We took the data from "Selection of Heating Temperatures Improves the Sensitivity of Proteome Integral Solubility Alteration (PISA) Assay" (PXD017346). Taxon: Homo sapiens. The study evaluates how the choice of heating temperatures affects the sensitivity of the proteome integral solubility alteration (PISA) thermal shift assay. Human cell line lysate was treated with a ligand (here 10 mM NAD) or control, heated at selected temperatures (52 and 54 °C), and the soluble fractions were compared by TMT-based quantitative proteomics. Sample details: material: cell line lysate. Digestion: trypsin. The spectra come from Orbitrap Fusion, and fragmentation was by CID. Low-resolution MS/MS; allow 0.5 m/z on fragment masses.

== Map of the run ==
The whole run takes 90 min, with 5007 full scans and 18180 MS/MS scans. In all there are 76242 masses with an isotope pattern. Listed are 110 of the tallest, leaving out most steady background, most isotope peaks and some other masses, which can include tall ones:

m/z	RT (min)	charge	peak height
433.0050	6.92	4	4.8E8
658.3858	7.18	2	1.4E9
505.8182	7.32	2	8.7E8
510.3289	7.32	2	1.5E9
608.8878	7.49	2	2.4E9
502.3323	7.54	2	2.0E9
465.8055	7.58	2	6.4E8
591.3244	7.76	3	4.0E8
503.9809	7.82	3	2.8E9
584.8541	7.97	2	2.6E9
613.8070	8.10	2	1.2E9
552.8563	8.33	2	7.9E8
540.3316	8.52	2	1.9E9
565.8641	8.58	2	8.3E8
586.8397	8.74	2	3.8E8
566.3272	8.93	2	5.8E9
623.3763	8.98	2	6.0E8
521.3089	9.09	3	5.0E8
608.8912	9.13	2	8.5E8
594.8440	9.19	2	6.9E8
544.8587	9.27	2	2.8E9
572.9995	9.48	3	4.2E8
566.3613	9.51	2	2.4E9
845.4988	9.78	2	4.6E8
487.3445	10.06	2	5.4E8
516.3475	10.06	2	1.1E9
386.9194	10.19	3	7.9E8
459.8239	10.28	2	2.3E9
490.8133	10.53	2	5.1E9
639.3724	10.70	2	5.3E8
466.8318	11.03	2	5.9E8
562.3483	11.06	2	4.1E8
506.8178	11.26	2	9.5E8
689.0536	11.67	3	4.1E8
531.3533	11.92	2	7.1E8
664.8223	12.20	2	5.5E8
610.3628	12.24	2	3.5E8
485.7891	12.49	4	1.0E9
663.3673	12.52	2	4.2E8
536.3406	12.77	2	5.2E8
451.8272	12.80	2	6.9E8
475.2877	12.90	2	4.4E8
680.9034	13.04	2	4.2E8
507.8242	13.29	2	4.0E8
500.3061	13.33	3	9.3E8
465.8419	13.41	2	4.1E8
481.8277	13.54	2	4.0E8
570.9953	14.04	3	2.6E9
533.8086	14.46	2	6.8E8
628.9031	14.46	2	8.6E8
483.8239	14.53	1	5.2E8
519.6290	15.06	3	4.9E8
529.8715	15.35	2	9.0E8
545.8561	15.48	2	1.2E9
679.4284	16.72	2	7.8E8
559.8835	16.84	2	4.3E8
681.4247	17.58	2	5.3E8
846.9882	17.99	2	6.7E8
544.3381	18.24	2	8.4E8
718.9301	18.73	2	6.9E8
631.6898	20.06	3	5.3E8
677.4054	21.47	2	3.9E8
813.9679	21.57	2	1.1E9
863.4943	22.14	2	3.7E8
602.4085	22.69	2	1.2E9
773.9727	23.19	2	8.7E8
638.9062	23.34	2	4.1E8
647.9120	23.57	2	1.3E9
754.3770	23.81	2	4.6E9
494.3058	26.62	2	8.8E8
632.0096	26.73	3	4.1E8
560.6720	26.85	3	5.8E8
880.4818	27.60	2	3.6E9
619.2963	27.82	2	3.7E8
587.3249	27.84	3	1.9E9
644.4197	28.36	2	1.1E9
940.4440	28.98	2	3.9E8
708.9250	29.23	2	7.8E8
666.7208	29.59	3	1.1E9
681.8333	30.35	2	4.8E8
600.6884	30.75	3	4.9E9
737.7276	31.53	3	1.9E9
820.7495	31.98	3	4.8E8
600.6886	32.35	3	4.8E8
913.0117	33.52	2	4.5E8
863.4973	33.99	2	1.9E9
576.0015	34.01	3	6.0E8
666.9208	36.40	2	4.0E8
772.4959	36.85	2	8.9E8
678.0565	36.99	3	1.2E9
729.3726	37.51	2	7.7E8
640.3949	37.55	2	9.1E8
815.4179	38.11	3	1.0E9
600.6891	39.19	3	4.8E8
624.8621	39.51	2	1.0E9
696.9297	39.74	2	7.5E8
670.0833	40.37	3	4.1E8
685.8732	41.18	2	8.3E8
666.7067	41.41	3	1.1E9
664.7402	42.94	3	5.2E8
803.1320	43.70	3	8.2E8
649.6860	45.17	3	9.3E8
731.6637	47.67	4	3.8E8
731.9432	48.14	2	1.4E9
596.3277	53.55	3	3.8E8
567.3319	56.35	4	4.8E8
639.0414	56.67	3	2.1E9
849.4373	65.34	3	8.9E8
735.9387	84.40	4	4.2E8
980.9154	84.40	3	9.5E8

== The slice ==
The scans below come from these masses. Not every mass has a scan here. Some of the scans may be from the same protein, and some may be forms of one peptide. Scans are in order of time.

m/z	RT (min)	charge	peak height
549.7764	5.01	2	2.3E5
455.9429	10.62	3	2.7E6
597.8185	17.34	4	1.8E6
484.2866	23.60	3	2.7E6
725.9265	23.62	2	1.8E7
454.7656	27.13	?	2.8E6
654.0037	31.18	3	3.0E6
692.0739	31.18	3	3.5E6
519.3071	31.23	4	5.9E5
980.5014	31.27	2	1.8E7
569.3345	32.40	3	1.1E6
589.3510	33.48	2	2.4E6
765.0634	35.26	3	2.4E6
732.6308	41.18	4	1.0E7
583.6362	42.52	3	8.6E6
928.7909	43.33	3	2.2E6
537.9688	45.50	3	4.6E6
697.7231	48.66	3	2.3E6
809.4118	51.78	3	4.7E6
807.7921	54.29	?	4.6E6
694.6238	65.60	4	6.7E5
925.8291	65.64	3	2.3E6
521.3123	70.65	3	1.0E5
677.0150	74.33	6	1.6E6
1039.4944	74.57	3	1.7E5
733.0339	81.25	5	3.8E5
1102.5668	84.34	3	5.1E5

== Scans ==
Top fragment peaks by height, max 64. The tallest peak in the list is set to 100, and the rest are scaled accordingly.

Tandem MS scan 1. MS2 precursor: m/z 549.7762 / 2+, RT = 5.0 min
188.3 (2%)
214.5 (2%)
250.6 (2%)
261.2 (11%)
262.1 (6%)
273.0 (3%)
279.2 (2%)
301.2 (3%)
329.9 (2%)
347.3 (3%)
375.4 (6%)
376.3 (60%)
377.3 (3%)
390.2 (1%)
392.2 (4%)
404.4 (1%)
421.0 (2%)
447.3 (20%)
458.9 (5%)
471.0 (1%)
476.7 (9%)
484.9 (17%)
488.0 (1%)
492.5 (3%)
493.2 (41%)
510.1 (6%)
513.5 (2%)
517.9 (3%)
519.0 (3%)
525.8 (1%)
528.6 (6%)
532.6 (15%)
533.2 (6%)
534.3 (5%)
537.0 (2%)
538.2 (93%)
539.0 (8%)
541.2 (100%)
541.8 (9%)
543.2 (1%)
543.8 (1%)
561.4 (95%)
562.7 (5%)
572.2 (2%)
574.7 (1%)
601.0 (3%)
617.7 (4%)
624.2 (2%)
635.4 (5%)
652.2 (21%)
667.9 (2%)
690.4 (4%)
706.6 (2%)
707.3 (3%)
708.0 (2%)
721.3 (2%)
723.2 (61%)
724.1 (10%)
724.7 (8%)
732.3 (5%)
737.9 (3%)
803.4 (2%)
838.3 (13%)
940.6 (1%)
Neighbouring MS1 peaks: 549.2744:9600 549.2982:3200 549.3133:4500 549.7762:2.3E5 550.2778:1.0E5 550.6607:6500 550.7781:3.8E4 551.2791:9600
Peaks accounted for:
* 376.3 = y1
* 447.3 = y2
* 561.4 = y3
* 838.3 = y5
* 493.2 = y6^2+
* 261.2 = b2
* 538.2 = b4
* 652.2 = b5
* 723.2 = b6
* 635.4 = b5-17
* 347.3 = a3
* 541.2 = p-18^2+
* 377.3 = y1 M+1
* 539.0 = b4 M+1
* 724.1 = b6 M+1
Top candidate: [Acetyl]-AM[Oxidation]NYNAK[TMT6plex], probability 0.99
Source protein: Cell cycle control protein 50A (TMEM30A, Q9NV96)

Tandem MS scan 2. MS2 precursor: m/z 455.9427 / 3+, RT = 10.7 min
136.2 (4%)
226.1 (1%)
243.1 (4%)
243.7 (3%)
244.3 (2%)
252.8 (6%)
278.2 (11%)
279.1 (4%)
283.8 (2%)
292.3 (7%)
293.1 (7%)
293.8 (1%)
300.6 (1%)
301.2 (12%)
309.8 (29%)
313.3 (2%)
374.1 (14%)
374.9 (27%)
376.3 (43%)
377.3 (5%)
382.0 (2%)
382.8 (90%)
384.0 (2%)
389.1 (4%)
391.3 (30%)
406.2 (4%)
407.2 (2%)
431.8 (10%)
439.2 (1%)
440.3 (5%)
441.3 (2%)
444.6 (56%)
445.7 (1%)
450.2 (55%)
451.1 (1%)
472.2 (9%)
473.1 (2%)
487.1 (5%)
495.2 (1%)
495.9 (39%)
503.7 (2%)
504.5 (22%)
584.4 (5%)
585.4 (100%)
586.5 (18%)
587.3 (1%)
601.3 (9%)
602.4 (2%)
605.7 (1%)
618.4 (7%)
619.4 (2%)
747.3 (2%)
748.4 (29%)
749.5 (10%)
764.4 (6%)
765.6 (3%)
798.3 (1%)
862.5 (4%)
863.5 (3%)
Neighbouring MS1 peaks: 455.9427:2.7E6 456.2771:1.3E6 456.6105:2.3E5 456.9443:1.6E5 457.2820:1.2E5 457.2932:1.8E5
Peaks accounted for:
* 376.3 = y1
* 252.8 = y2^2+
* 618.4 = y3
* 309.8 = y3^2+
* 391.3 = y4^2+
* 504.5 = y6^2+
* 472.2 = b2
* 585.4 = b3
* 748.4 = b4
* 374.9 = b4^2+
* 862.5 = b5
* 431.8 = b5^2+
* 495.9 = b6^2+
* 601.3 = y3-17
* 764.4 = y4-17
* 450.2 = p-18^3+
* 136.2 = imm. Y
* 377.3 = y1 M+1
* 473.1 = b2 M+1
* 586.5 = b3 M+1
* 602.4 = y3-17 M+1
* 619.4 = y3 M+1
* 749.5 = b4 M+1
* 765.6 = y4-17 M+1
* 863.5 = b5 M+1
Top candidate: [TMT6plex]-ELIYNQK[TMT6plex], probability 0.99
Source protein: Signal-regulatory protein gamma (SIRPG, Q9P1W8) (or a close relative)

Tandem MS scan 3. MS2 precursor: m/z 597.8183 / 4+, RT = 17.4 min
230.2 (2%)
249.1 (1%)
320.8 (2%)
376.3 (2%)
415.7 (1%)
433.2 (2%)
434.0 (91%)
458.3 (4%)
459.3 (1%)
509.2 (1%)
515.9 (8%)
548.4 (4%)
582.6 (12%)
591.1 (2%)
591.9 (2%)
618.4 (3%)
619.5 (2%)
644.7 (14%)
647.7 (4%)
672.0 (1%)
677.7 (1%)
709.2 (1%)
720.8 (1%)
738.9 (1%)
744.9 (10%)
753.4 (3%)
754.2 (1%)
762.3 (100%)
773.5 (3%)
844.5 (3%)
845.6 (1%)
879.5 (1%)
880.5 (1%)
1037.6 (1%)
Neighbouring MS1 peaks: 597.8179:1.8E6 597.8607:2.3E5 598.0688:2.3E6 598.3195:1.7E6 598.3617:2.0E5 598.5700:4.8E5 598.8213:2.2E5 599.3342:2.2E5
Peaks accounted for:
* 618.4 = y3
* 434.0 = y5^2+
* 548.4 = y7^2+
* 644.7 = y12^3+
* 458.3 = b2
* 647.7 = b7^2+
* 762.3 = b9^2+
* 582.6 = y10^3+ or b6^2+
* 459.3 = b2 M+1
* 619.5 = y3 M+1
Top candidate: [TMT6plex]-LDADK[TMT6plex]YENDPELEK[TMT6plex] with a sodium ion in place of a proton (+21.982 Da); the site is not settled, probability 0.90
Source protein: Acireductone dioxygenase (ADI1, Q9BV57)

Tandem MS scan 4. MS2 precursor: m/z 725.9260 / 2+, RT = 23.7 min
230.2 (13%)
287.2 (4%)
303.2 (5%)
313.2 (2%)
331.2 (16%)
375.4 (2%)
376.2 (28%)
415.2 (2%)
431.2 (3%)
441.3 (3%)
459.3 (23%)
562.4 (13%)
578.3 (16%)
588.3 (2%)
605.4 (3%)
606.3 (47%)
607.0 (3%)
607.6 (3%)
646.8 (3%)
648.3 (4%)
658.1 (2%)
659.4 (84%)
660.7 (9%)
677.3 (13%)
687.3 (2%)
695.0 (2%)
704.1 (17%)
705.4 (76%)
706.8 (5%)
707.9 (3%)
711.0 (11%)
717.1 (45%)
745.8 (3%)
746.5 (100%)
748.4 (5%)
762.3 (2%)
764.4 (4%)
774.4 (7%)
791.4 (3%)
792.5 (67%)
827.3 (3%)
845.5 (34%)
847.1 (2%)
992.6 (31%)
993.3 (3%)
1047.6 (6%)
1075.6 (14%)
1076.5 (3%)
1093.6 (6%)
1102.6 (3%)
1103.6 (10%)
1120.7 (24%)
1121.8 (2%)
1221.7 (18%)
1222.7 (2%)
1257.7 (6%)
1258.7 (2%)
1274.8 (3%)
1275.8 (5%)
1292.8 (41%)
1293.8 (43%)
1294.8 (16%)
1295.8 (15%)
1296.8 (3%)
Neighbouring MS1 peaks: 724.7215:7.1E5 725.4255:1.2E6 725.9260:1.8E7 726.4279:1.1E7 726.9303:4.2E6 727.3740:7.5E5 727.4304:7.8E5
Peaks accounted for:
* 376.2 = y1
* 562.4 = y2
* 659.4 = y3
* 746.5 = y4
* 845.5 = y5
* 992.6 = y6
* 1120.7 = y7
* 331.2 = b1
* 459.3 = b2
* 606.3 = b3
* 705.4 = b4
* 792.5 = b5
* 1075.6 = b7
* 1102.6 = y7-18
* 1103.6 = y7-17
* 441.3 = b2-18
* 588.3 = b3-18
* 687.3 = b4-18
* 774.4 = b5-18
* 303.2 = a1
* 578.3 = a3
* 677.3 = a4
* 1047.6 = a7
* 717.1 = p-18^2+
* 1076.5 = b7 M+1
* 1121.8 = y7 M+1
Top candidate: [TMT6plex]-TQFVSPWK[TMT6plex], probability 0.99
Source protein: AP-3 complex subunit beta-1 (AP3B1, O00203)

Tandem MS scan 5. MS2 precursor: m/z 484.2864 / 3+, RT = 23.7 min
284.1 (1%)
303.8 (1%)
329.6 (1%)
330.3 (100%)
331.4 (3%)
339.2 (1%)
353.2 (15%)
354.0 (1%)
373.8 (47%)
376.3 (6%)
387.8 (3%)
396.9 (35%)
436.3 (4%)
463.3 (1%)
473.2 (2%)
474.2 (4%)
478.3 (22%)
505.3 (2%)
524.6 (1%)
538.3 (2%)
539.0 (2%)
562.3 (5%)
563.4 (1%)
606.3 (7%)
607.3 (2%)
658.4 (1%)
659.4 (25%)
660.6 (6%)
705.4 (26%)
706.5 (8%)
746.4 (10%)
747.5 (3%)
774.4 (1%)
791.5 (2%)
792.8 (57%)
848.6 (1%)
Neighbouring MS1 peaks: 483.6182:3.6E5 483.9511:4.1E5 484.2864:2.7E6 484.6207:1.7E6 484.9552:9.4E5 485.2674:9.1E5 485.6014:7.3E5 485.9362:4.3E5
The same neutral mass as scan 4, in a different charge state and at about the same time. The peaks in common include that scan's b3, b4, y1, y2, y3 and y4.
Peaks accounted for:
* 376.3 = y1
* 562.3 = y2
* 659.4 = y3
* 330.3 = y3^2+
* 746.4 = y4
* 373.8 = y4^2+
* 606.3 = b3
* 705.4 = b4
* 353.2 = b4^2+
* 396.9 = b5^2+
* 538.3 = b7^2+
* 387.8 = b5-18^2+
* 436.3 = b6-18^2+
* 478.3 = p-18^3+
* 563.4 = y2 M+1
* 607.3 = b3 M+1
* 660.6 = y3 M+1
* 706.5 = b4 M+1
* 747.5 = y4 M+1
Top candidate: [TMT6plex]-TQFVSPWK[TMT6plex], probability 0.99
Source protein: AP-3 complex subunit beta-1 (AP3B1, O00203)

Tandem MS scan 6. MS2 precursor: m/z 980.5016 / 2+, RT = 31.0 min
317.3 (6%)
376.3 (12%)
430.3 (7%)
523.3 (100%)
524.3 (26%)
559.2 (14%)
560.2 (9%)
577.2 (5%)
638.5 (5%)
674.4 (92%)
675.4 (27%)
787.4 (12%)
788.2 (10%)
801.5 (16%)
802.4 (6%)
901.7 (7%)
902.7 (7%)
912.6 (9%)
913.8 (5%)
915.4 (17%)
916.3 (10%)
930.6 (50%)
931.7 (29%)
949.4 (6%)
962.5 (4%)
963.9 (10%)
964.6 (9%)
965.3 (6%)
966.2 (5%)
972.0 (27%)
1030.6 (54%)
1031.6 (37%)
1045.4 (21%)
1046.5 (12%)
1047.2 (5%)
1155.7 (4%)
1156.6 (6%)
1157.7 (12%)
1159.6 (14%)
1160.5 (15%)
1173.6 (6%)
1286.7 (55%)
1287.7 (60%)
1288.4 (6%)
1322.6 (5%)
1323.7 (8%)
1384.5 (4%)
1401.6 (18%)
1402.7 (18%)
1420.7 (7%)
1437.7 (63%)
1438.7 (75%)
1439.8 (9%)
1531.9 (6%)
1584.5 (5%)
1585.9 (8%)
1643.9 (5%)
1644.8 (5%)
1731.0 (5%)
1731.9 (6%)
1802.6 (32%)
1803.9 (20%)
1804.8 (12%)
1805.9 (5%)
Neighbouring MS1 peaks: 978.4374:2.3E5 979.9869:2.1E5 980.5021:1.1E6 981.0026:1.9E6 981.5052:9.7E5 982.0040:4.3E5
Peaks accounted for:
* 376.3 = y1
* 523.3 = y2
* 638.5 = y3
* 801.5 = y4
* 930.6 = y5
* 1045.4 = y6
* 1173.6 = y7
* 1286.7 = y8
* 1401.6 = y9
* 1643.9 = y11
* 317.3 = b1
* 430.3 = b2
* 559.2 = b3
* 674.4 = b4
* 787.4 = b5
* 915.4 = b6
* 1030.6 = b7
* 1159.6 = b8
* 1322.6 = b9
* 1437.7 = b10
* 1155.7 = y7-18
* 1156.6 = y7-17
* 1420.7 = b10-17
* 524.3 = y2 M+1
* 675.4 = b4 M+1
* 802.4 = y4 M+1
* 916.3 = b6 M+1
* 931.7 = y5 M+1
* 1031.6 = b7 M+1
* 1046.5 = y6 M+1
* 1402.7 = y9 M+1
* 1644.8 = y11 M+1
Top candidate: [TMT6plex]-SLEDLQDEYDFK[TMT6plex], probability 0.99
Source protein: Signal transducer and activator of transcription 1-alpha/beta (STAT1, P42224)

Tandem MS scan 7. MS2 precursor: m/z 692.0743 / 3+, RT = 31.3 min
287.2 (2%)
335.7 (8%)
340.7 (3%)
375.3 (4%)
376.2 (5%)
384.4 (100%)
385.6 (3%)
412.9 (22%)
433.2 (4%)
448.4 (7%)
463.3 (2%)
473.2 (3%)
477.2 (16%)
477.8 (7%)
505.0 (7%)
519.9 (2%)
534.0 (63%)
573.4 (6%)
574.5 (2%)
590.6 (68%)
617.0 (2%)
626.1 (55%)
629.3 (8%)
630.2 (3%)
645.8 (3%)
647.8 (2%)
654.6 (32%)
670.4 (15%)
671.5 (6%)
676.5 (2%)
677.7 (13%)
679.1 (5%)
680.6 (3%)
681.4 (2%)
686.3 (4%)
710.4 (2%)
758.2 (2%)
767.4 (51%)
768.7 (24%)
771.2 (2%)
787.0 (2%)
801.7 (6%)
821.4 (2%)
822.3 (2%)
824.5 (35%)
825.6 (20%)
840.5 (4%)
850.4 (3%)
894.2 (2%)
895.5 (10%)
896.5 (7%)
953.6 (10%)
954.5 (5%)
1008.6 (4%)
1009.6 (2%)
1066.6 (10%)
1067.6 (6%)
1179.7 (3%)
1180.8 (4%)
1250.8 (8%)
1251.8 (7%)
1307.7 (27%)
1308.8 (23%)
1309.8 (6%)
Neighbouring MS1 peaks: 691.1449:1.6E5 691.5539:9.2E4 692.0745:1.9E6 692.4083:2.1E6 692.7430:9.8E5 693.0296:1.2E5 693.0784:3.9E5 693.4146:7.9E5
Peaks accounted for:
* 376.2 = y1
* 433.2 = y2
* 573.4 = y4
* 287.2 = y4^2+
* 670.4 = y5
* 335.7 = y5^2+
* 767.4 = y6
* 384.4 = y6^2+
* 824.5 = y7
* 412.9 = y7^2+
* 895.5 = y8
* 448.4 = y8^2+
* 1008.6 = y9
* 505.0 = y9^2+
* 629.3 = b4
* 840.5 = b6
* 953.6 = b7
* 1066.6 = b8
* 534.0 = b8^2+
* 1179.7 = b9
* 590.6 = b9^2+
* 1250.8 = b10
* 626.1 = b10^2+
* 1307.7 = b11
* 654.6 = b11^2+
* 574.5 = y4 M+1
* 630.2 = b4 M+1
* 671.5 = y5 M+1
* 825.6 = y7 M+1
* 896.5 = y8 M+1
* 954.5 = b7 M+1
* 1009.6 = y9 M+1
* 1067.6 = b8 M+1
* 1251.8 = b10 M+1
* 1308.8 = b11 M+1
Top candidate: [TMT6plex]-EGNVPNIIIAGPPGT[Dehydrated]GK[TMT6plex], probability 0.90
Source protein: Replication factor C subunit 2 (RFC2, P35250)

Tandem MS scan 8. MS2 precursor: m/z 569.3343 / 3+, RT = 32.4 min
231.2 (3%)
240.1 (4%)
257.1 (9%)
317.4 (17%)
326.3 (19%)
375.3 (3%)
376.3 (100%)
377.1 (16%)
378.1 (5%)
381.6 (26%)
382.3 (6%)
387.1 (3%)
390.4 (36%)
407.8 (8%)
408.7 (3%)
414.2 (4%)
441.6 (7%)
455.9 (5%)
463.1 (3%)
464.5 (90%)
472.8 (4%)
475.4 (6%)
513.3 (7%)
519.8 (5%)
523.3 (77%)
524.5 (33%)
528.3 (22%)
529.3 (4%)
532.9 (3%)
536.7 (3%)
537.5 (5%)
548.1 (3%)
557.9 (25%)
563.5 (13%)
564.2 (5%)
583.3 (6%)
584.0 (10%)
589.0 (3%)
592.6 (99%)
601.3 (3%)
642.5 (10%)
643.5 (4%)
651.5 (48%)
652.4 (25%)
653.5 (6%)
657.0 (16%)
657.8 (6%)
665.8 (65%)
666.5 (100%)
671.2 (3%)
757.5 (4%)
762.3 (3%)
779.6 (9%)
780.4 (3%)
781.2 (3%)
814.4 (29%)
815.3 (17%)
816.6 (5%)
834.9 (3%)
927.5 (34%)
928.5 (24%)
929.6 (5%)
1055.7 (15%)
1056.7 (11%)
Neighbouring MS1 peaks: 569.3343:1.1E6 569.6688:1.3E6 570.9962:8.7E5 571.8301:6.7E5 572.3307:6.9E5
Peaks accounted for:
* 376.3 = y1
* 523.3 = y2
* 651.5 = y3
* 326.3 = y3^2+
* 779.6 = y4
* 390.4 = y4^2+
* 475.4 = y6^2+
* 532.9 = y7^2+
* 414.2 = b2
* 513.3 = b3
* 642.5 = b4
* 757.5 = b5
* 814.4 = b6
* 407.8 = b6^2+
* 927.5 = b7
* 464.5 = b7^2+
* 1055.7 = b8
* 528.3 = b8^2+
* 592.6 = b9^2+
* 665.8 = b10^2+
* 657.0 = b10-18^2+
* 563.5 = p-18^3+
* 377.1 = y1 M+1
* 524.5 = y2 M+1
* 643.5 = b4 M+1
* 652.4 = y3 M+1
* 780.4 = y4 M+1
* 815.3 = b6 M+1
* 928.5 = b7 M+1
* 1056.7 = b8 M+1
Top candidate: [TMT6plex]-LAVEDGLQQFK[TMT6plex], probability 0.99
Source protein: Meiosis 1 arrest protein (M1AP, Q8TC57)

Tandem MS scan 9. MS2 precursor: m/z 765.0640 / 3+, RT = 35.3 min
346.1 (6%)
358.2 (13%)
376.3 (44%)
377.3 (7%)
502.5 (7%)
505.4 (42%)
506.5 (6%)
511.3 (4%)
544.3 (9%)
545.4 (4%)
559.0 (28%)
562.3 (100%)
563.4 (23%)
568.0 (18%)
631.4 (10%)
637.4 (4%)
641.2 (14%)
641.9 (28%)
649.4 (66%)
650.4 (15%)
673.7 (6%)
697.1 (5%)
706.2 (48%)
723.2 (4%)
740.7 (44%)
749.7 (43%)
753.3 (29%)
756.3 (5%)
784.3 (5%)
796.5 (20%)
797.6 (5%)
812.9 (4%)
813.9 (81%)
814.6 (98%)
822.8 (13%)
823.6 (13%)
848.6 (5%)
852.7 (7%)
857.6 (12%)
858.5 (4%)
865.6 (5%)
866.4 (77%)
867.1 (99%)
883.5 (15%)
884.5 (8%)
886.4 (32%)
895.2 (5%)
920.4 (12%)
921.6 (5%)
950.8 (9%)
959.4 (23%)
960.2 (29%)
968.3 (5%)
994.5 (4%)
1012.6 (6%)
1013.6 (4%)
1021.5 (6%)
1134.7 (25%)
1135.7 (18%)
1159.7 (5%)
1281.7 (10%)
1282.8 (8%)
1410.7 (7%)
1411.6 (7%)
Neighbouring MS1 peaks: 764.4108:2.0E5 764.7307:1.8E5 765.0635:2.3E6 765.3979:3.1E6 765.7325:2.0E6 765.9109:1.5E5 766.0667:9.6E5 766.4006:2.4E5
Peaks accounted for:
* 376.3 = y1
* 505.4 = y2
* 562.3 = y3
* 649.4 = y4
* 796.5 = y5
* 883.5 = y6
* 1012.6 = y7
* 1159.7 = y8
* 812.9 = y12^2+
* 358.2 = b1
* 920.4 = b6
* 1021.5 = b7
* 1134.7 = b8
* 568.0 = b8^2+
* 1281.7 = b9
* 1410.7 = b10
* 706.2 = b10^2+
* 749.7 = b11^2+
* 822.8 = b12^2+
* 866.4 = b13^2+
* 959.4 = b15^2+
* 544.3 = y3-18
* 631.4 = y4-18
* 865.6 = y6-18
* 994.5 = y7-18
* 559.0 = b8-18^2+
* 740.7 = b11-18^2+
* 813.9 = b12-18^2+
* 857.6 = b13-18^2+
* 950.8 = b15-18^2+
* 377.3 = y1 M+1
* 506.5 = y2 M+1
* 563.4 = y3 M+1
* 650.4 = y4 M+1
* 797.6 = y5 M+1
* 884.5 = y6 M+1
* 1013.6 = y7 M+1
* 1135.7 = b8 M+1
* 1282.8 = b9 M+1
* 1411.6 = b10 M+1
Top candidate: [TMT6plex]-QPSQSYTLFESFSGEK[TMT6plex], probability 0.99
Source protein: Oncostatin-M-specific receptor subunit beta (OSMR, Q99650)

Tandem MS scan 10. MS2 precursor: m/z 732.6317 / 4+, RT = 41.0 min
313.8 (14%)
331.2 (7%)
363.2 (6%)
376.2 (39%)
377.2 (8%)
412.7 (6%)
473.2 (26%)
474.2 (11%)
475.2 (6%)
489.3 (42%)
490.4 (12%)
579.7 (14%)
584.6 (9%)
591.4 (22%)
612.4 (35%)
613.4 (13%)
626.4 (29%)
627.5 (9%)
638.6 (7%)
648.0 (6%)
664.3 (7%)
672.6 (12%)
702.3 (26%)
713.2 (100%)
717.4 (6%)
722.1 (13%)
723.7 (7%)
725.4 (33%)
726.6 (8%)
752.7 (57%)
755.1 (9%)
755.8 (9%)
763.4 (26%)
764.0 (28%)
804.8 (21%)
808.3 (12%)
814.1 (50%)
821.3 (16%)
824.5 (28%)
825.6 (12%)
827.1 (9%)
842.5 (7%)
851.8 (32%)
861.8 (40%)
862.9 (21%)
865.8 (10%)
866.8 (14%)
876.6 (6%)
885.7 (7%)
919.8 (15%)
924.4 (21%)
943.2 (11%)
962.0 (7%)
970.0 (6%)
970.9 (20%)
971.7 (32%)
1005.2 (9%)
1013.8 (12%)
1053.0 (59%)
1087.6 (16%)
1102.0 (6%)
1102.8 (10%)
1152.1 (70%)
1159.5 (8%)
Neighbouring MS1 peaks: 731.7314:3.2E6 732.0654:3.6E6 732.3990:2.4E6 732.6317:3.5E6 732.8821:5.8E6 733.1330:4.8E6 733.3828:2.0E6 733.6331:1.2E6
Peaks accounted for:
* 376.2 = y1
* 489.3 = y2
* 626.4 = y3
* 313.8 = y3^2+
* 638.6 = y9^2+
* 752.7 = y11^2+
* 821.3 = y12^2+
* 970.9 = y15^2+
* 702.3 = y16^3+
* 1102.0 = y17^2+
* 331.2 = b1
* 612.4 = b4
* 725.4 = b5
* 824.5 = b6
* 412.7 = b6^2+
* 1159.5 = b9
* 713.2 = b11^2+
* 827.1 = b13^2+
* 970.0 = b16^2+
* 1013.8 = b17^2+
* 962.0 = y15-18^2+
* 377.2 = y1 M+1
* 490.4 = y2 M+1
* 613.4 = b4 M+1
* 627.5 = y3 M+1
* 726.6 = b5 M+1
* 825.6 = b6 M+1
Top candidate: [TMT6plex]-TPALIVYGDQDPMGQTSFEHLK[TMT6plex] + a sodium ion in place of a proton (+21.982 Da) (site open), probability 0.90
Source protein: Putative protein-lysine deacylase ABHD14B (ABHD14B, Q96IU4)

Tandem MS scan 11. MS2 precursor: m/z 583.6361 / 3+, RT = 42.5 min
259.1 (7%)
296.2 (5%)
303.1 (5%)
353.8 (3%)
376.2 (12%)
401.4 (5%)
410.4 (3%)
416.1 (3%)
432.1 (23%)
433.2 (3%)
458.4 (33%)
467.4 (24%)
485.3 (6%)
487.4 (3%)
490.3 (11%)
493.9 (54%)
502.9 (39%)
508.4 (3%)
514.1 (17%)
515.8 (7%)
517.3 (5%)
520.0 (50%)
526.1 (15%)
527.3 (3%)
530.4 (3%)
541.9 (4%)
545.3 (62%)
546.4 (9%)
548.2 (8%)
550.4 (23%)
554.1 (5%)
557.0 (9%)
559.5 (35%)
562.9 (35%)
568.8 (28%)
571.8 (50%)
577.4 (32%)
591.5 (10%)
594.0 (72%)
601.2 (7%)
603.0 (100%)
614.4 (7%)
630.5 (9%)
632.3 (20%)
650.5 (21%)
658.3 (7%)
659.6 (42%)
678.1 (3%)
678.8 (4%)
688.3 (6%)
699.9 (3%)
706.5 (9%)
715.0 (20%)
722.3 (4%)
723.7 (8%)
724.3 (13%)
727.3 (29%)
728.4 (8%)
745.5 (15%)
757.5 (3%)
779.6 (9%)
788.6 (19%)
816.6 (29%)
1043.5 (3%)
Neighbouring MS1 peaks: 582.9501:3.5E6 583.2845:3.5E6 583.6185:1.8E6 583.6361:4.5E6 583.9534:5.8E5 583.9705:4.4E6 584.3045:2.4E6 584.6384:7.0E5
Peaks accounted for:
* 376.2 = y1
* 490.3 = y2
* 591.5 = y3
* 296.2 = y3^2+
* 706.5 = y4
* 353.8 = y4^2+
* 410.4 = y5^2+
* 467.4 = y6^2+
* 502.9 = y7^2+
* 559.5 = y8^2+
* 603.0 = y9^2+
* 659.6 = y10^2+
* 724.3 = y11^2+
* 788.6 = y12^2+
* 303.1 = b2
* 432.1 = b3
* 545.3 = b4
* 632.3 = b5
* 745.5 = b6
* 816.6 = b7
* 1043.5 = b9
* 630.5 = b11^2+
* 550.4 = y8-18^2+
* 650.5 = y10-18^2+
* 715.0 = y11-18^2+
* 779.6 = y12-18^2+
* 614.4 = b5-18
* 433.2 = b3 M+1
* 546.4 = b4 M+1
Top candidate: [Acetyl]-MEEISLANLDTNK[TMT6plex], probability 0.99
Source protein: Ataxin-7-like protein 3B (ATXN7L3B, Q96GX2)

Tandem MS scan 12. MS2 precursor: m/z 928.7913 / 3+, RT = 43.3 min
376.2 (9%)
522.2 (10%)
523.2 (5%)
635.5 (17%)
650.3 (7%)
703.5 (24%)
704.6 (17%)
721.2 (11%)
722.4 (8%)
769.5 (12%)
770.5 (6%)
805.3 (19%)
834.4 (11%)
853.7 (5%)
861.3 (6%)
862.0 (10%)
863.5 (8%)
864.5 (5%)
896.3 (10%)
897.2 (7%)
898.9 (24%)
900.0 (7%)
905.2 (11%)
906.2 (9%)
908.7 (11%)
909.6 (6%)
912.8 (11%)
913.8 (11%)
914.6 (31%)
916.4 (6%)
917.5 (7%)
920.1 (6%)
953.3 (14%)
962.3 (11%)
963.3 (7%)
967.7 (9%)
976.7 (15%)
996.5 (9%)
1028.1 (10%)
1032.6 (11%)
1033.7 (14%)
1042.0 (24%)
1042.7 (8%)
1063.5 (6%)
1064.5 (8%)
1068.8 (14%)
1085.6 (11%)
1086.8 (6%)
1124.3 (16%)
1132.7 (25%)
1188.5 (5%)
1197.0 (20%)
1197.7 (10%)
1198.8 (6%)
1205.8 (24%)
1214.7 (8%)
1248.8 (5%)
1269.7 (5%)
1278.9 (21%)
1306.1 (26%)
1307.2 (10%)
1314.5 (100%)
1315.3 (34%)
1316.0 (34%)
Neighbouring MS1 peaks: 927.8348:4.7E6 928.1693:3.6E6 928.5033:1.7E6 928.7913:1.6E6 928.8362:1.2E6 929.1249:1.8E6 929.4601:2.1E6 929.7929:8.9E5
Peaks accounted for: no ion series assigned
Top candidate: no reliable match

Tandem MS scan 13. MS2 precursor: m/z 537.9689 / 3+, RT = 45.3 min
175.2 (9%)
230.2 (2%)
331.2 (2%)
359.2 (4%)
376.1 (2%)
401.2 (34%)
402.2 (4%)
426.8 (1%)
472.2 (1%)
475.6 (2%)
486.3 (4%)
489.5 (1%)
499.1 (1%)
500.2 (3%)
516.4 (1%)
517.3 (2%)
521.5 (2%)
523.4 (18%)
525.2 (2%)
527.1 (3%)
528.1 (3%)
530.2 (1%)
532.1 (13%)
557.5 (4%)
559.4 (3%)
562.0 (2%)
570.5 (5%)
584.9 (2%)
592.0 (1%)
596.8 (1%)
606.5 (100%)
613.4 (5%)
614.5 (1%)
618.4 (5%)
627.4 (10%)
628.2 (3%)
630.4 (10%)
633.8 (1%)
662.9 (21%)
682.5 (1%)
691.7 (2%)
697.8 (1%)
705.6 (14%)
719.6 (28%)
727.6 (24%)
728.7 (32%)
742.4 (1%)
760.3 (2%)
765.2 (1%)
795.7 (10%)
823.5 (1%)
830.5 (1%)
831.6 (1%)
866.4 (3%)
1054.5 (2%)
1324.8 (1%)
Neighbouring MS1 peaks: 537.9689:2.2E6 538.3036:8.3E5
Peaks accounted for: no ion series assigned
Top candidate: not identified

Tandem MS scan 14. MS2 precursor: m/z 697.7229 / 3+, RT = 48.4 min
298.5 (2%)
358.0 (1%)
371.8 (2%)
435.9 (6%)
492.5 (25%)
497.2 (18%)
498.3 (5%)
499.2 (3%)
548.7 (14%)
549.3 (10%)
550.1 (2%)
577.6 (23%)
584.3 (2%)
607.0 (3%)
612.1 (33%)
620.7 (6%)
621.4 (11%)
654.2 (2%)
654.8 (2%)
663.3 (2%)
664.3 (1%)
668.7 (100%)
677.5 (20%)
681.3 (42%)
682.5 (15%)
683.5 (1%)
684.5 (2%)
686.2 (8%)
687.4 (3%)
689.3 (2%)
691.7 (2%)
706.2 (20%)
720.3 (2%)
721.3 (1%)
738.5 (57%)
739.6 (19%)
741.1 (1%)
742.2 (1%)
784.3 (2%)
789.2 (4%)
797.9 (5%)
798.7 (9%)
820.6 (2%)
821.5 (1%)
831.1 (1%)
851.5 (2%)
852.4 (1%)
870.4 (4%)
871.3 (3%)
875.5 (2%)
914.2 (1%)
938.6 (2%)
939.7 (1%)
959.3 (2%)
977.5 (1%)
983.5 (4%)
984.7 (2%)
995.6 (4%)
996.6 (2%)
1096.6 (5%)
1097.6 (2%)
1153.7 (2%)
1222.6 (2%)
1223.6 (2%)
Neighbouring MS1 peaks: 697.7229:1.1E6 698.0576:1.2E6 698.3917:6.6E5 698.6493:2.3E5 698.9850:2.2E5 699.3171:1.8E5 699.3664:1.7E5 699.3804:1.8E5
Peaks accounted for:
* 497.2 = y5
* 681.3 = y7
* 738.5 = y8
* 851.5 = y9
* 995.6 = y11
* 870.4 = b7
* 983.5 = b8
* 492.5 = b8^2+
* 1096.6 = b9
* 548.7 = b9^2+
* 577.6 = b10^2+
* 677.5 = b12^2+
* 706.2 = b13^2+
* 663.3 = y7-18
* 720.3 = y8-18
* 1222.6 = b11-18
* 612.1 = b11-18^2+
* 668.7 = b12-18^2+
* 682.5 = y7 M+1
* 721.3 = y8-18 M+1
* 739.6 = y8 M+1
* 852.4 = y9 M+1
* 871.3 = b7 M+1
* 984.7 = b8 M+1
* 996.6 = y11 M+1
* 1097.6 = b9 M+1
Top candidate: [TMT6plex]-GPGGPFQLLGSLGPSPGPAR, probability 0.99
Source protein: tRNA-splicing endonuclease subunit Sen54 (TSEN54, Q7Z6J9)

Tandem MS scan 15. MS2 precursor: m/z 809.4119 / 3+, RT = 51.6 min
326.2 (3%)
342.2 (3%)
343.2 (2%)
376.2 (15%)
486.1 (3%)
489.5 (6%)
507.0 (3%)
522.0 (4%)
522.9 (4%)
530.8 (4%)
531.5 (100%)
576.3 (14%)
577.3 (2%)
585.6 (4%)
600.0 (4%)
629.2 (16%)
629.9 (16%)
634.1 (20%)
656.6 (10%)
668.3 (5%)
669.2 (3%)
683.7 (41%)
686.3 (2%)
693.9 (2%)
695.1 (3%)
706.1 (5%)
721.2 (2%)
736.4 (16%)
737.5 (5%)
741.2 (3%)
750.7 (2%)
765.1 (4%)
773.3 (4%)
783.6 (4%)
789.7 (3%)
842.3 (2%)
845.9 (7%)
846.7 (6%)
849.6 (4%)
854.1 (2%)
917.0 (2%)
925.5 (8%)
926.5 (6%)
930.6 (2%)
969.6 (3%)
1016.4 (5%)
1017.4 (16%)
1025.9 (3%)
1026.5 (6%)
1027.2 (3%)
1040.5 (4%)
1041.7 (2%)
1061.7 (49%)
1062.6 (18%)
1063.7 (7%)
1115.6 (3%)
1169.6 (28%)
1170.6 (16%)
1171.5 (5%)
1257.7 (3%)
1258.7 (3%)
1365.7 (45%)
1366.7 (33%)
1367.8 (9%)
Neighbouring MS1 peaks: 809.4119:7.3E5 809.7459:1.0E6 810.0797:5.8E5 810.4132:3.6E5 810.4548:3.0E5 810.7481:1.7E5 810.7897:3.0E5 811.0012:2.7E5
Peaks accounted for:
* 376.2 = y1
* 489.5 = y2
* 576.3 = y3
* 736.4 = y4
* 849.6 = y5
* 1061.7 = y7
* 531.5 = y7^2+
* 1257.7 = y9
* 629.2 = y9^2+
* 693.9 = y10^2+
* 721.2 = b4
* 925.5 = b6
* 1040.5 = b7
* 1169.6 = b8
* 1365.7 = b10
* 683.7 = b10^2+
* 969.6 = b15^2+
* 634.1 = b9^2+ or b3
* 1017.4 = b16-18^2+ or b16-17^2+
* 577.3 = y3 M+1
* 737.5 = y4 M+1
* 1041.7 = b7 M+1
* 1062.6 = y7 M+1
* 1170.6 = b8 M+1
* 1258.7 = y9 M+1
* 1366.7 = b10 M+1
Top candidate: [TMT6plex]-MC[Carbamidomethyl]ISGFDEPVPDLC[Carbamidomethyl]SLK[TMT6plex], probability 0.99
Source protein: tRNA-splicing endonuclease subunit Sen54 (TSEN54, Q7Z6J9)

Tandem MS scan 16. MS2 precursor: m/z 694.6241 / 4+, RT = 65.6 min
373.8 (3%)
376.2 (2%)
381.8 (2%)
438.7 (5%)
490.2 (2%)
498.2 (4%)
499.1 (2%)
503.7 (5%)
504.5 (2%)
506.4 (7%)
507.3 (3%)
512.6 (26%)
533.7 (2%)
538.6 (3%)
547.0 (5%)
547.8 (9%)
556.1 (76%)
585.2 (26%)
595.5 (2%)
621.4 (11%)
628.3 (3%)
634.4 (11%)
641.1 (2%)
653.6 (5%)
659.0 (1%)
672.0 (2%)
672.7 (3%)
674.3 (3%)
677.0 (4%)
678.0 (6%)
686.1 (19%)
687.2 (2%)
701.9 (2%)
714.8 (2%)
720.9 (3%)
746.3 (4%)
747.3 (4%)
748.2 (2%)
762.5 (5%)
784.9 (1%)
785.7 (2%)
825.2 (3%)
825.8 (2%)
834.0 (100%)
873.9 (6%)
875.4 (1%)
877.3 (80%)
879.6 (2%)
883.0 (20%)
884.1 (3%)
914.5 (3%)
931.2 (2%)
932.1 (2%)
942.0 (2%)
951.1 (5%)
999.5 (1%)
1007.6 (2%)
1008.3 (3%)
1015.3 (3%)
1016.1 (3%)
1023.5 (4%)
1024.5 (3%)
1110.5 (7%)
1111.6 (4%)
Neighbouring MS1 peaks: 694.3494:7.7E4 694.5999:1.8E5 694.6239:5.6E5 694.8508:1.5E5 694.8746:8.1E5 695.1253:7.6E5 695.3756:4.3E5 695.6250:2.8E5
Peaks accounted for:
* 720.9 = y10^2+
* 834.0 = y12^2+
* 556.1 = y12^3+
* 877.3 = y13^2+
* 585.2 = y13^3+
* 634.4 = b3
* 762.5 = b4
* 1023.5 = b6
* 512.6 = b6^2+
* 1110.5 = b7
* 1024.5 = b6 M+1
* 1111.6 = b7 M+1
Top candidate: [TMT6plex]-WSMQNFSPQC[Carbamidomethyl]SIVLLEHLK[TMT6plex], probability 0.99
Source protein: Polynucleotide 5'-hydroxyl-kinase NOL9 (NOL9, Q5SY16)

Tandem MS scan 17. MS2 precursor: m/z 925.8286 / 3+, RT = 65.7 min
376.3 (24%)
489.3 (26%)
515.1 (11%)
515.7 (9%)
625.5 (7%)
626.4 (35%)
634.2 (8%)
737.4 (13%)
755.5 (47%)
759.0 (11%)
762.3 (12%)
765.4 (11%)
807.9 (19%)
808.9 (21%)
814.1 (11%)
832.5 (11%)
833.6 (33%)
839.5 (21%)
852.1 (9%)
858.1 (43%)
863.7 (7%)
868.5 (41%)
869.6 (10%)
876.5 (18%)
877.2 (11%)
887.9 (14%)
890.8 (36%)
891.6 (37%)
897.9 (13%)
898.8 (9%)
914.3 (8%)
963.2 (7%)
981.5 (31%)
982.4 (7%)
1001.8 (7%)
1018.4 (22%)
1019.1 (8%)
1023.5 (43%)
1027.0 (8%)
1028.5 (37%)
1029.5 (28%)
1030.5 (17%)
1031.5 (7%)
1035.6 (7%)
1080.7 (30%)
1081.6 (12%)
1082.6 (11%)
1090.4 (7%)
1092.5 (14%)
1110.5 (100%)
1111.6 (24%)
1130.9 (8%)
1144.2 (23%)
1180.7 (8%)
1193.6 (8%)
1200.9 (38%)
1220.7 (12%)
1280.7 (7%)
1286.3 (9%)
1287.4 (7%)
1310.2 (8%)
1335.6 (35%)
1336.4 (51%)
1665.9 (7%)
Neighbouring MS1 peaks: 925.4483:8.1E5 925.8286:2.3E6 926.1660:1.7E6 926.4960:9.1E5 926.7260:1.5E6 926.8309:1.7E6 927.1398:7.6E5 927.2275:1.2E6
Same neutral mass as scan 16, at another charge and at about the same time. Recurring here: that scan's b4, b6, b7 and y12^2+.
Peaks accounted for:
* 376.3 = y1
* 489.3 = y2
* 626.4 = y3
* 755.5 = y4
* 868.5 = y5
* 981.5 = y6
* 1080.7 = y7
* 1193.6 = y8
* 1280.7 = y9
* 1665.9 = y12
* 833.6 = y12^2+
* 1180.7 = y18^2+
* 762.3 = b4
* 876.5 = b5
* 1023.5 = b6
* 1110.5 = b7
* 1335.6 = b9
* 897.9 = b13^2+
* 1144.2 = b17^2+
* 1200.9 = b18^2+
* 737.4 = y4-18
* 1092.5 = b7-18
* 839.5 = b12-18^2+
* 869.6 = y5 M+1
* 982.4 = y6 M+1
* 1081.6 = y7 M+1
* 1111.6 = b7 M+1
Top candidate: [TMT6plex]-WSMQNFSPQC[Carbamidomethyl]SIVLLEHLK[TMT6plex], probability 0.99
Source protein: Polynucleotide 5'-hydroxyl-kinase NOL9 (NOL9, Q5SY16)

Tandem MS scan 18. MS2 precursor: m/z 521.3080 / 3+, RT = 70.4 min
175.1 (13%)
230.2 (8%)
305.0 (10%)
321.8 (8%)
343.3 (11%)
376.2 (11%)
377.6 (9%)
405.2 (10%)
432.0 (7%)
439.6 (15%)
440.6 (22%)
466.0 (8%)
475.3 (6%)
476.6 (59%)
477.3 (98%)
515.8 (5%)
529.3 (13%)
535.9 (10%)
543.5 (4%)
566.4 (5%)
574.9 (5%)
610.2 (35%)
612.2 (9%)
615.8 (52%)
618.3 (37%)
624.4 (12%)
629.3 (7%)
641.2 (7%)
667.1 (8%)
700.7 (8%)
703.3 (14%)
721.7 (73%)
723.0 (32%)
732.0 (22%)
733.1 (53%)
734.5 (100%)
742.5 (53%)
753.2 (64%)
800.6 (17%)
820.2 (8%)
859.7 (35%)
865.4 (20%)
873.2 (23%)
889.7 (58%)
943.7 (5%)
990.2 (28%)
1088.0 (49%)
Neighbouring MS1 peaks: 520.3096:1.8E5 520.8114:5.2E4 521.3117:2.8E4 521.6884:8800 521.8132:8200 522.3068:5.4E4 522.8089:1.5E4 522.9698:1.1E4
Peaks accounted for: no ion series assigned
Top candidate: no reliable match

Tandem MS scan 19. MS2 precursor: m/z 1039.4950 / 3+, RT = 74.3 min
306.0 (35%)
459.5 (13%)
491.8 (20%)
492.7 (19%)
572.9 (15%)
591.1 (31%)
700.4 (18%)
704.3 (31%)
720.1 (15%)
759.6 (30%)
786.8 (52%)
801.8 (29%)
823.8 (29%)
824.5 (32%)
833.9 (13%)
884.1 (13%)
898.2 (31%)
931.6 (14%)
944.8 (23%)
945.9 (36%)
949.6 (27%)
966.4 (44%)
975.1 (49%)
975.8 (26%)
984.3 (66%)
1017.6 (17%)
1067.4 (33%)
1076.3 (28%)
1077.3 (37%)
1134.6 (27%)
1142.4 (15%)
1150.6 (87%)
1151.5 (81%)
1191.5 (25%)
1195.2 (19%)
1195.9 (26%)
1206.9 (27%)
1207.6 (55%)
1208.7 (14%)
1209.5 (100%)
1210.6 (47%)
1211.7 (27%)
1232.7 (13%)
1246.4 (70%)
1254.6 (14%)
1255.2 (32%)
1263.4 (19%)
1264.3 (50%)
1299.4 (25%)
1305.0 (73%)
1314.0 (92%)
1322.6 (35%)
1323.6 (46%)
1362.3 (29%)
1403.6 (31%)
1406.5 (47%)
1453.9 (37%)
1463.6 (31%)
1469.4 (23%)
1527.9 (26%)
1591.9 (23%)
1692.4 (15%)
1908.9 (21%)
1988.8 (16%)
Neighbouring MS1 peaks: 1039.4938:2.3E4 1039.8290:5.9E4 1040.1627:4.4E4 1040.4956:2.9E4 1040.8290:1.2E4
Peaks accounted for:
* 306.0 = y2
* 591.1 = y4
* 704.3 = y5
* 966.4 = y7
* 1209.5 = y9
* 1322.6 = y10
* 984.3 = y16^2+
* 1142.4 = y19^2+
* 1150.6 = b8
* 824.5 = b13^2+
* 898.2 = b14^2+
* 1206.9 = b19^2+
* 1263.4 = b20^2+
* 1406.5 = b22^2+
* 1191.5 = y9-18
* 786.8 = b12-18^2+
* 1254.6 = b20-18^2+
* 1076.3 = b17^2+ or y18-18^2+
* 1210.6 = y9 M+1
Top candidate: [TMT6plex]-PVYMLDSDPDNNGFINEDFIVWMR, probability 0.99
Source protein: Cell cycle control protein 50A (TMEM30A, Q9NV96)

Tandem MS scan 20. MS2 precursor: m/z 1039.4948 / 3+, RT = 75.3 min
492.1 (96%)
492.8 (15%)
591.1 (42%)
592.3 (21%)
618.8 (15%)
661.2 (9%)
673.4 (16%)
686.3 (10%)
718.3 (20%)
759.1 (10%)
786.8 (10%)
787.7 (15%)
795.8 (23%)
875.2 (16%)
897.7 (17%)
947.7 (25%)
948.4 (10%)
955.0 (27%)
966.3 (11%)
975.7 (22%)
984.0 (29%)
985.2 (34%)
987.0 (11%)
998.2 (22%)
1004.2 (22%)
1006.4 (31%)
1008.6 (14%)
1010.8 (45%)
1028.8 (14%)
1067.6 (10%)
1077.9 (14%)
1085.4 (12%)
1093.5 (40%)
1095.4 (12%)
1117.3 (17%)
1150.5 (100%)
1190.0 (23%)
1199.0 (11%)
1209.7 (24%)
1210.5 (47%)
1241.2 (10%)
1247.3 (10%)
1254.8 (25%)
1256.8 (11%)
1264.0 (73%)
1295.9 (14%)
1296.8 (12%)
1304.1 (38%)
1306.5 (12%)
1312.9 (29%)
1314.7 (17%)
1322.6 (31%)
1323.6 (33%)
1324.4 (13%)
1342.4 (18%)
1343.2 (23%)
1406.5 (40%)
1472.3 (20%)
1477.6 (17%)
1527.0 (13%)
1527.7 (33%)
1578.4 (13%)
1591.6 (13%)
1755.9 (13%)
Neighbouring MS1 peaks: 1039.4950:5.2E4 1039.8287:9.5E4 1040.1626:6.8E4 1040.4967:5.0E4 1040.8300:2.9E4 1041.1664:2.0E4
The same precursor as scan 19. The peaks in common include scan 19's b8, b14^2+, b22^2+, y4, y7, y10 and y16^2+.
Peaks accounted for:
* 492.1 = y3
* 591.1 = y4
* 966.3 = y7
* 1095.4 = y8
* 1322.6 = y10
* 984.0 = y16^2+
* 1085.4 = y18^2+
* 1199.0 = y20^2+
* 1150.5 = b8
* 795.8 = b12^2+
* 897.7 = b14^2+
* 1264.0 = b20^2+
* 1406.5 = b22^2+
* 686.3 = y5-18
* 1190.0 = y20-18^2+
* 786.8 = b12-18^2+
* 1304.1 = b21-18^2+
* 948.4 = b6 or y7-18
* 592.3 = y4 M+1
Top candidate: [TMT6plex]-PVYMLDSDPDNNGFINEDFIVWMR, probability 0.90
Source protein: Cell cycle control protein 50A (TMEM30A, Q9NV96)

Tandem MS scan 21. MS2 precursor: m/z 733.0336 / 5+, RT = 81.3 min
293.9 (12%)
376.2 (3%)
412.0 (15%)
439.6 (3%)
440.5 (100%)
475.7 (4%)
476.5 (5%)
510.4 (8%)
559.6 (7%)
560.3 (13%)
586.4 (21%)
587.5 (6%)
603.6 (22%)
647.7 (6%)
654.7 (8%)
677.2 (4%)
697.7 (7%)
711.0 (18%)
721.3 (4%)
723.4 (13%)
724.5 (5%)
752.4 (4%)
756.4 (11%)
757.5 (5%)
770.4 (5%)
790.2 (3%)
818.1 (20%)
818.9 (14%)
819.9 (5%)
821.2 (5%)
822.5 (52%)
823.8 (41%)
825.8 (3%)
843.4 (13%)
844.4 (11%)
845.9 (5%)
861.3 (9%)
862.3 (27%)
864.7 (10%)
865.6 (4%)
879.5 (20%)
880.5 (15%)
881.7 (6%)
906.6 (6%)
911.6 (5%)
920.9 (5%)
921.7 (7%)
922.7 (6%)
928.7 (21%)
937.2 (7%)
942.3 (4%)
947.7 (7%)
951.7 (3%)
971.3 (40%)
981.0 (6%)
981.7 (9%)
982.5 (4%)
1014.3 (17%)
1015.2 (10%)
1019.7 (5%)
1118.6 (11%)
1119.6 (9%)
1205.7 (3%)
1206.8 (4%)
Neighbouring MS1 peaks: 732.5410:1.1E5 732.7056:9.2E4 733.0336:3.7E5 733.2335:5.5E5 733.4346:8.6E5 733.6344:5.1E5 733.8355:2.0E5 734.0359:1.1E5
Peaks accounted for:
* 376.2 = y1
* 586.4 = y3
* 293.9 = y3^2+
* 879.5 = y6
* 440.5 = y6^2+
* 818.1 = y14^2+
* 723.4 = b5
* 822.5 = b6
* 864.7 = b16^2+
* 1014.3 = b19^2+
* 587.5 = y3 M+1
* 724.5 = b5 M+1
Top candidate: [TMT6plex]-EAPPVVPPLANAISAALVSPATSQSIAPPVPLK[TMT6plex], probability 0.90
Source protein: Mitotic checkpoint serine/threonine-protein kinase BUB1 (BUB1, O43683)

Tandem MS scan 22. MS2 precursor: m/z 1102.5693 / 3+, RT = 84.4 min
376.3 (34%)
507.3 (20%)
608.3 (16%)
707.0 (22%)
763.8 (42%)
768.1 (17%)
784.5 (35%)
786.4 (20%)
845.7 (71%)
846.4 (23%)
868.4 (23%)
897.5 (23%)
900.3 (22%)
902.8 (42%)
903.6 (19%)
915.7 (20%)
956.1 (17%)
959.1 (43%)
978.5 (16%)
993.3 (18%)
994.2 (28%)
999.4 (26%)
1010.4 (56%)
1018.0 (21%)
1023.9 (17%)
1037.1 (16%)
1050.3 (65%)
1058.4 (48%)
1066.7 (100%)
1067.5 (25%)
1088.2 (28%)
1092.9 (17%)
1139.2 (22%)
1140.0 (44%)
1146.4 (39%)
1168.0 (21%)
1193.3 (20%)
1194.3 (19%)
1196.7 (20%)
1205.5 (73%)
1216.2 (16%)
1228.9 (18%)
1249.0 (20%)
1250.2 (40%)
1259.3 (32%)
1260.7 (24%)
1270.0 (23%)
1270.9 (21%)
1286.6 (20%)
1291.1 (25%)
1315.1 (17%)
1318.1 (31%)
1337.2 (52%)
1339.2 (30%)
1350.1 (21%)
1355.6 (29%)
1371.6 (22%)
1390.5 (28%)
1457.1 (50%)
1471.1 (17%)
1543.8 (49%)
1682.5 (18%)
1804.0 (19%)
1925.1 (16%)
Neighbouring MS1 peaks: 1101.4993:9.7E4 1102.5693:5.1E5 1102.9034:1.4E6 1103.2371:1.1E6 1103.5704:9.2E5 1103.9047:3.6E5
Peaks accounted for:
* 376.3 = y1
* 507.3 = y2
* 608.3 = y3
* 897.5 = y5
* 1010.4 = y6
* 1260.7 = y8
* 1543.8 = b12
* 845.7 = b13^2+
* 1804.0 = b14
* 902.8 = b14^2+
* 959.1 = b15^2+
* 1023.9 = b16^2+
* 1205.5 = b19^2+
* 1270.0 = b20^2+
* 1350.1 = b21^2+
* 1371.6 = y9-18
Top candidate: [TMT6plex]-LDASEIQVDETIFLLESYIEC[Carbamidomethyl]TMK[TMT6plex], probability 0.90
Source protein: DNA-directed RNA polymerase III subunit RPC3 (POLR3C, Q9BUI4)

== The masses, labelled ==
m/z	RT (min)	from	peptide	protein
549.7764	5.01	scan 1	[Acetyl]-AM[Oxidation]NYNAK[TMT6plex]	TMEM30A
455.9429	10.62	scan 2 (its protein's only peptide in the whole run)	[TMT6plex]-ELIYNQK[TMT6plex]	SIRPG (or a close relative) (rests on one peptide)
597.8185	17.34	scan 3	[TMT6plex]-LDADK[TMT6plex]YENDPELEK[TMT6plex] with a sodium ion in place of a proton (+21.982 Da); the site is not settled	ADI1
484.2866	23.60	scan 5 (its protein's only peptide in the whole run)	[TMT6plex]-TQFVSPWK[TMT6plex]	AP3B1 (rests on one peptide)
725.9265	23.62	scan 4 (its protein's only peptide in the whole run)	[TMT6plex]-TQFVSPWK[TMT6plex]	AP3B1 (rests on one peptide)
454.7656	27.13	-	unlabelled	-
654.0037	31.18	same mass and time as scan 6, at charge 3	[TMT6plex]-SLEDLQDEYDFK[TMT6plex]	STAT1
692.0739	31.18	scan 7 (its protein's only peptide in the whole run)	[TMT6plex]-EGNVPNIIIAGPPGT[Dehydrated]GK[TMT6plex]	RFC2 (rests on one peptide)
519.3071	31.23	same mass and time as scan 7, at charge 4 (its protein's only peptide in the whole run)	[TMT6plex]-EGNVPNIIIAGPPGT[Dehydrated]GK[TMT6plex]	RFC2 (rests on one peptide)
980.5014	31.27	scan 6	[TMT6plex]-SLEDLQDEYDFK[TMT6plex]	STAT1
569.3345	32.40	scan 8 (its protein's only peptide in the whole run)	[TMT6plex]-LAVEDGLQQFK[TMT6plex]	M1AP (rests on one peptide)
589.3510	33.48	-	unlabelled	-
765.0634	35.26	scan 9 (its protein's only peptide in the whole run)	[TMT6plex]-QPSQSYTLFESFSGEK[TMT6plex]	OSMR (rests on one peptide)
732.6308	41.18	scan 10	[TMT6plex]-TPALIVYGDQDPMGQTSFEHLK[TMT6plex] and a sodium ion in place of a proton (+21.982 Da), position not fixed by the fragments	ABHD14B
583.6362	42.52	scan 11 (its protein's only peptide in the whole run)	[Acetyl]-MEEISLANLDTNK[TMT6plex]	ATXN7L3B (rests on one peptide)
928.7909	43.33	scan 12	unlabelled	-
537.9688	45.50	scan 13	unlabelled	-
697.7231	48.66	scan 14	[TMT6plex]-GPGGPFQLLGSLGPSPGPAR	TSEN54
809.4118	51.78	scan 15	[TMT6plex]-MC[Carbamidomethyl]ISGFDEPVPDLC[Carbamidomethyl]SLK[TMT6plex]	TSEN54
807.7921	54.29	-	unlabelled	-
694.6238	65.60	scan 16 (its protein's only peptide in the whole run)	[TMT6plex]-WSMQNFSPQC[Carbamidomethyl]SIVLLEHLK[TMT6plex]	NOL9 (rests on one peptide)
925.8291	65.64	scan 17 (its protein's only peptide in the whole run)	[TMT6plex]-WSMQNFSPQC[Carbamidomethyl]SIVLLEHLK[TMT6plex]	NOL9 (rests on one peptide)
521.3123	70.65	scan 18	unlabelled	-
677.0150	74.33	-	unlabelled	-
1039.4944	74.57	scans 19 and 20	[TMT6plex]-PVYMLDSDPDNNGFINEDFIVWMR	TMEM30A
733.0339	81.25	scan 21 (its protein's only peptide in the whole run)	[TMT6plex]-EAPPVVPPLANAISAALVSPATSQSIAPPVPLK[TMT6plex]	BUB1 (rests on one peptide)
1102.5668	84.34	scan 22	[TMT6plex]-LDASEIQVDETIFLLESYIEC[Carbamidomethyl]TMK[TMT6plex]	POLR3C

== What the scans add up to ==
- Scans 1, 19 and 20: 2 peptides of Cell cycle control protein 50A (TMEM30A, Q9NV96). These scans cover residues 2-8 and 239-262 of its 361 residues.
- Scans 14 and 15: 2 peptides of tRNA-splicing endonuclease subunit Sen54 (TSEN54, Q7Z6J9). These scans cover residues 253-272 and 473-489 of its 526 residues.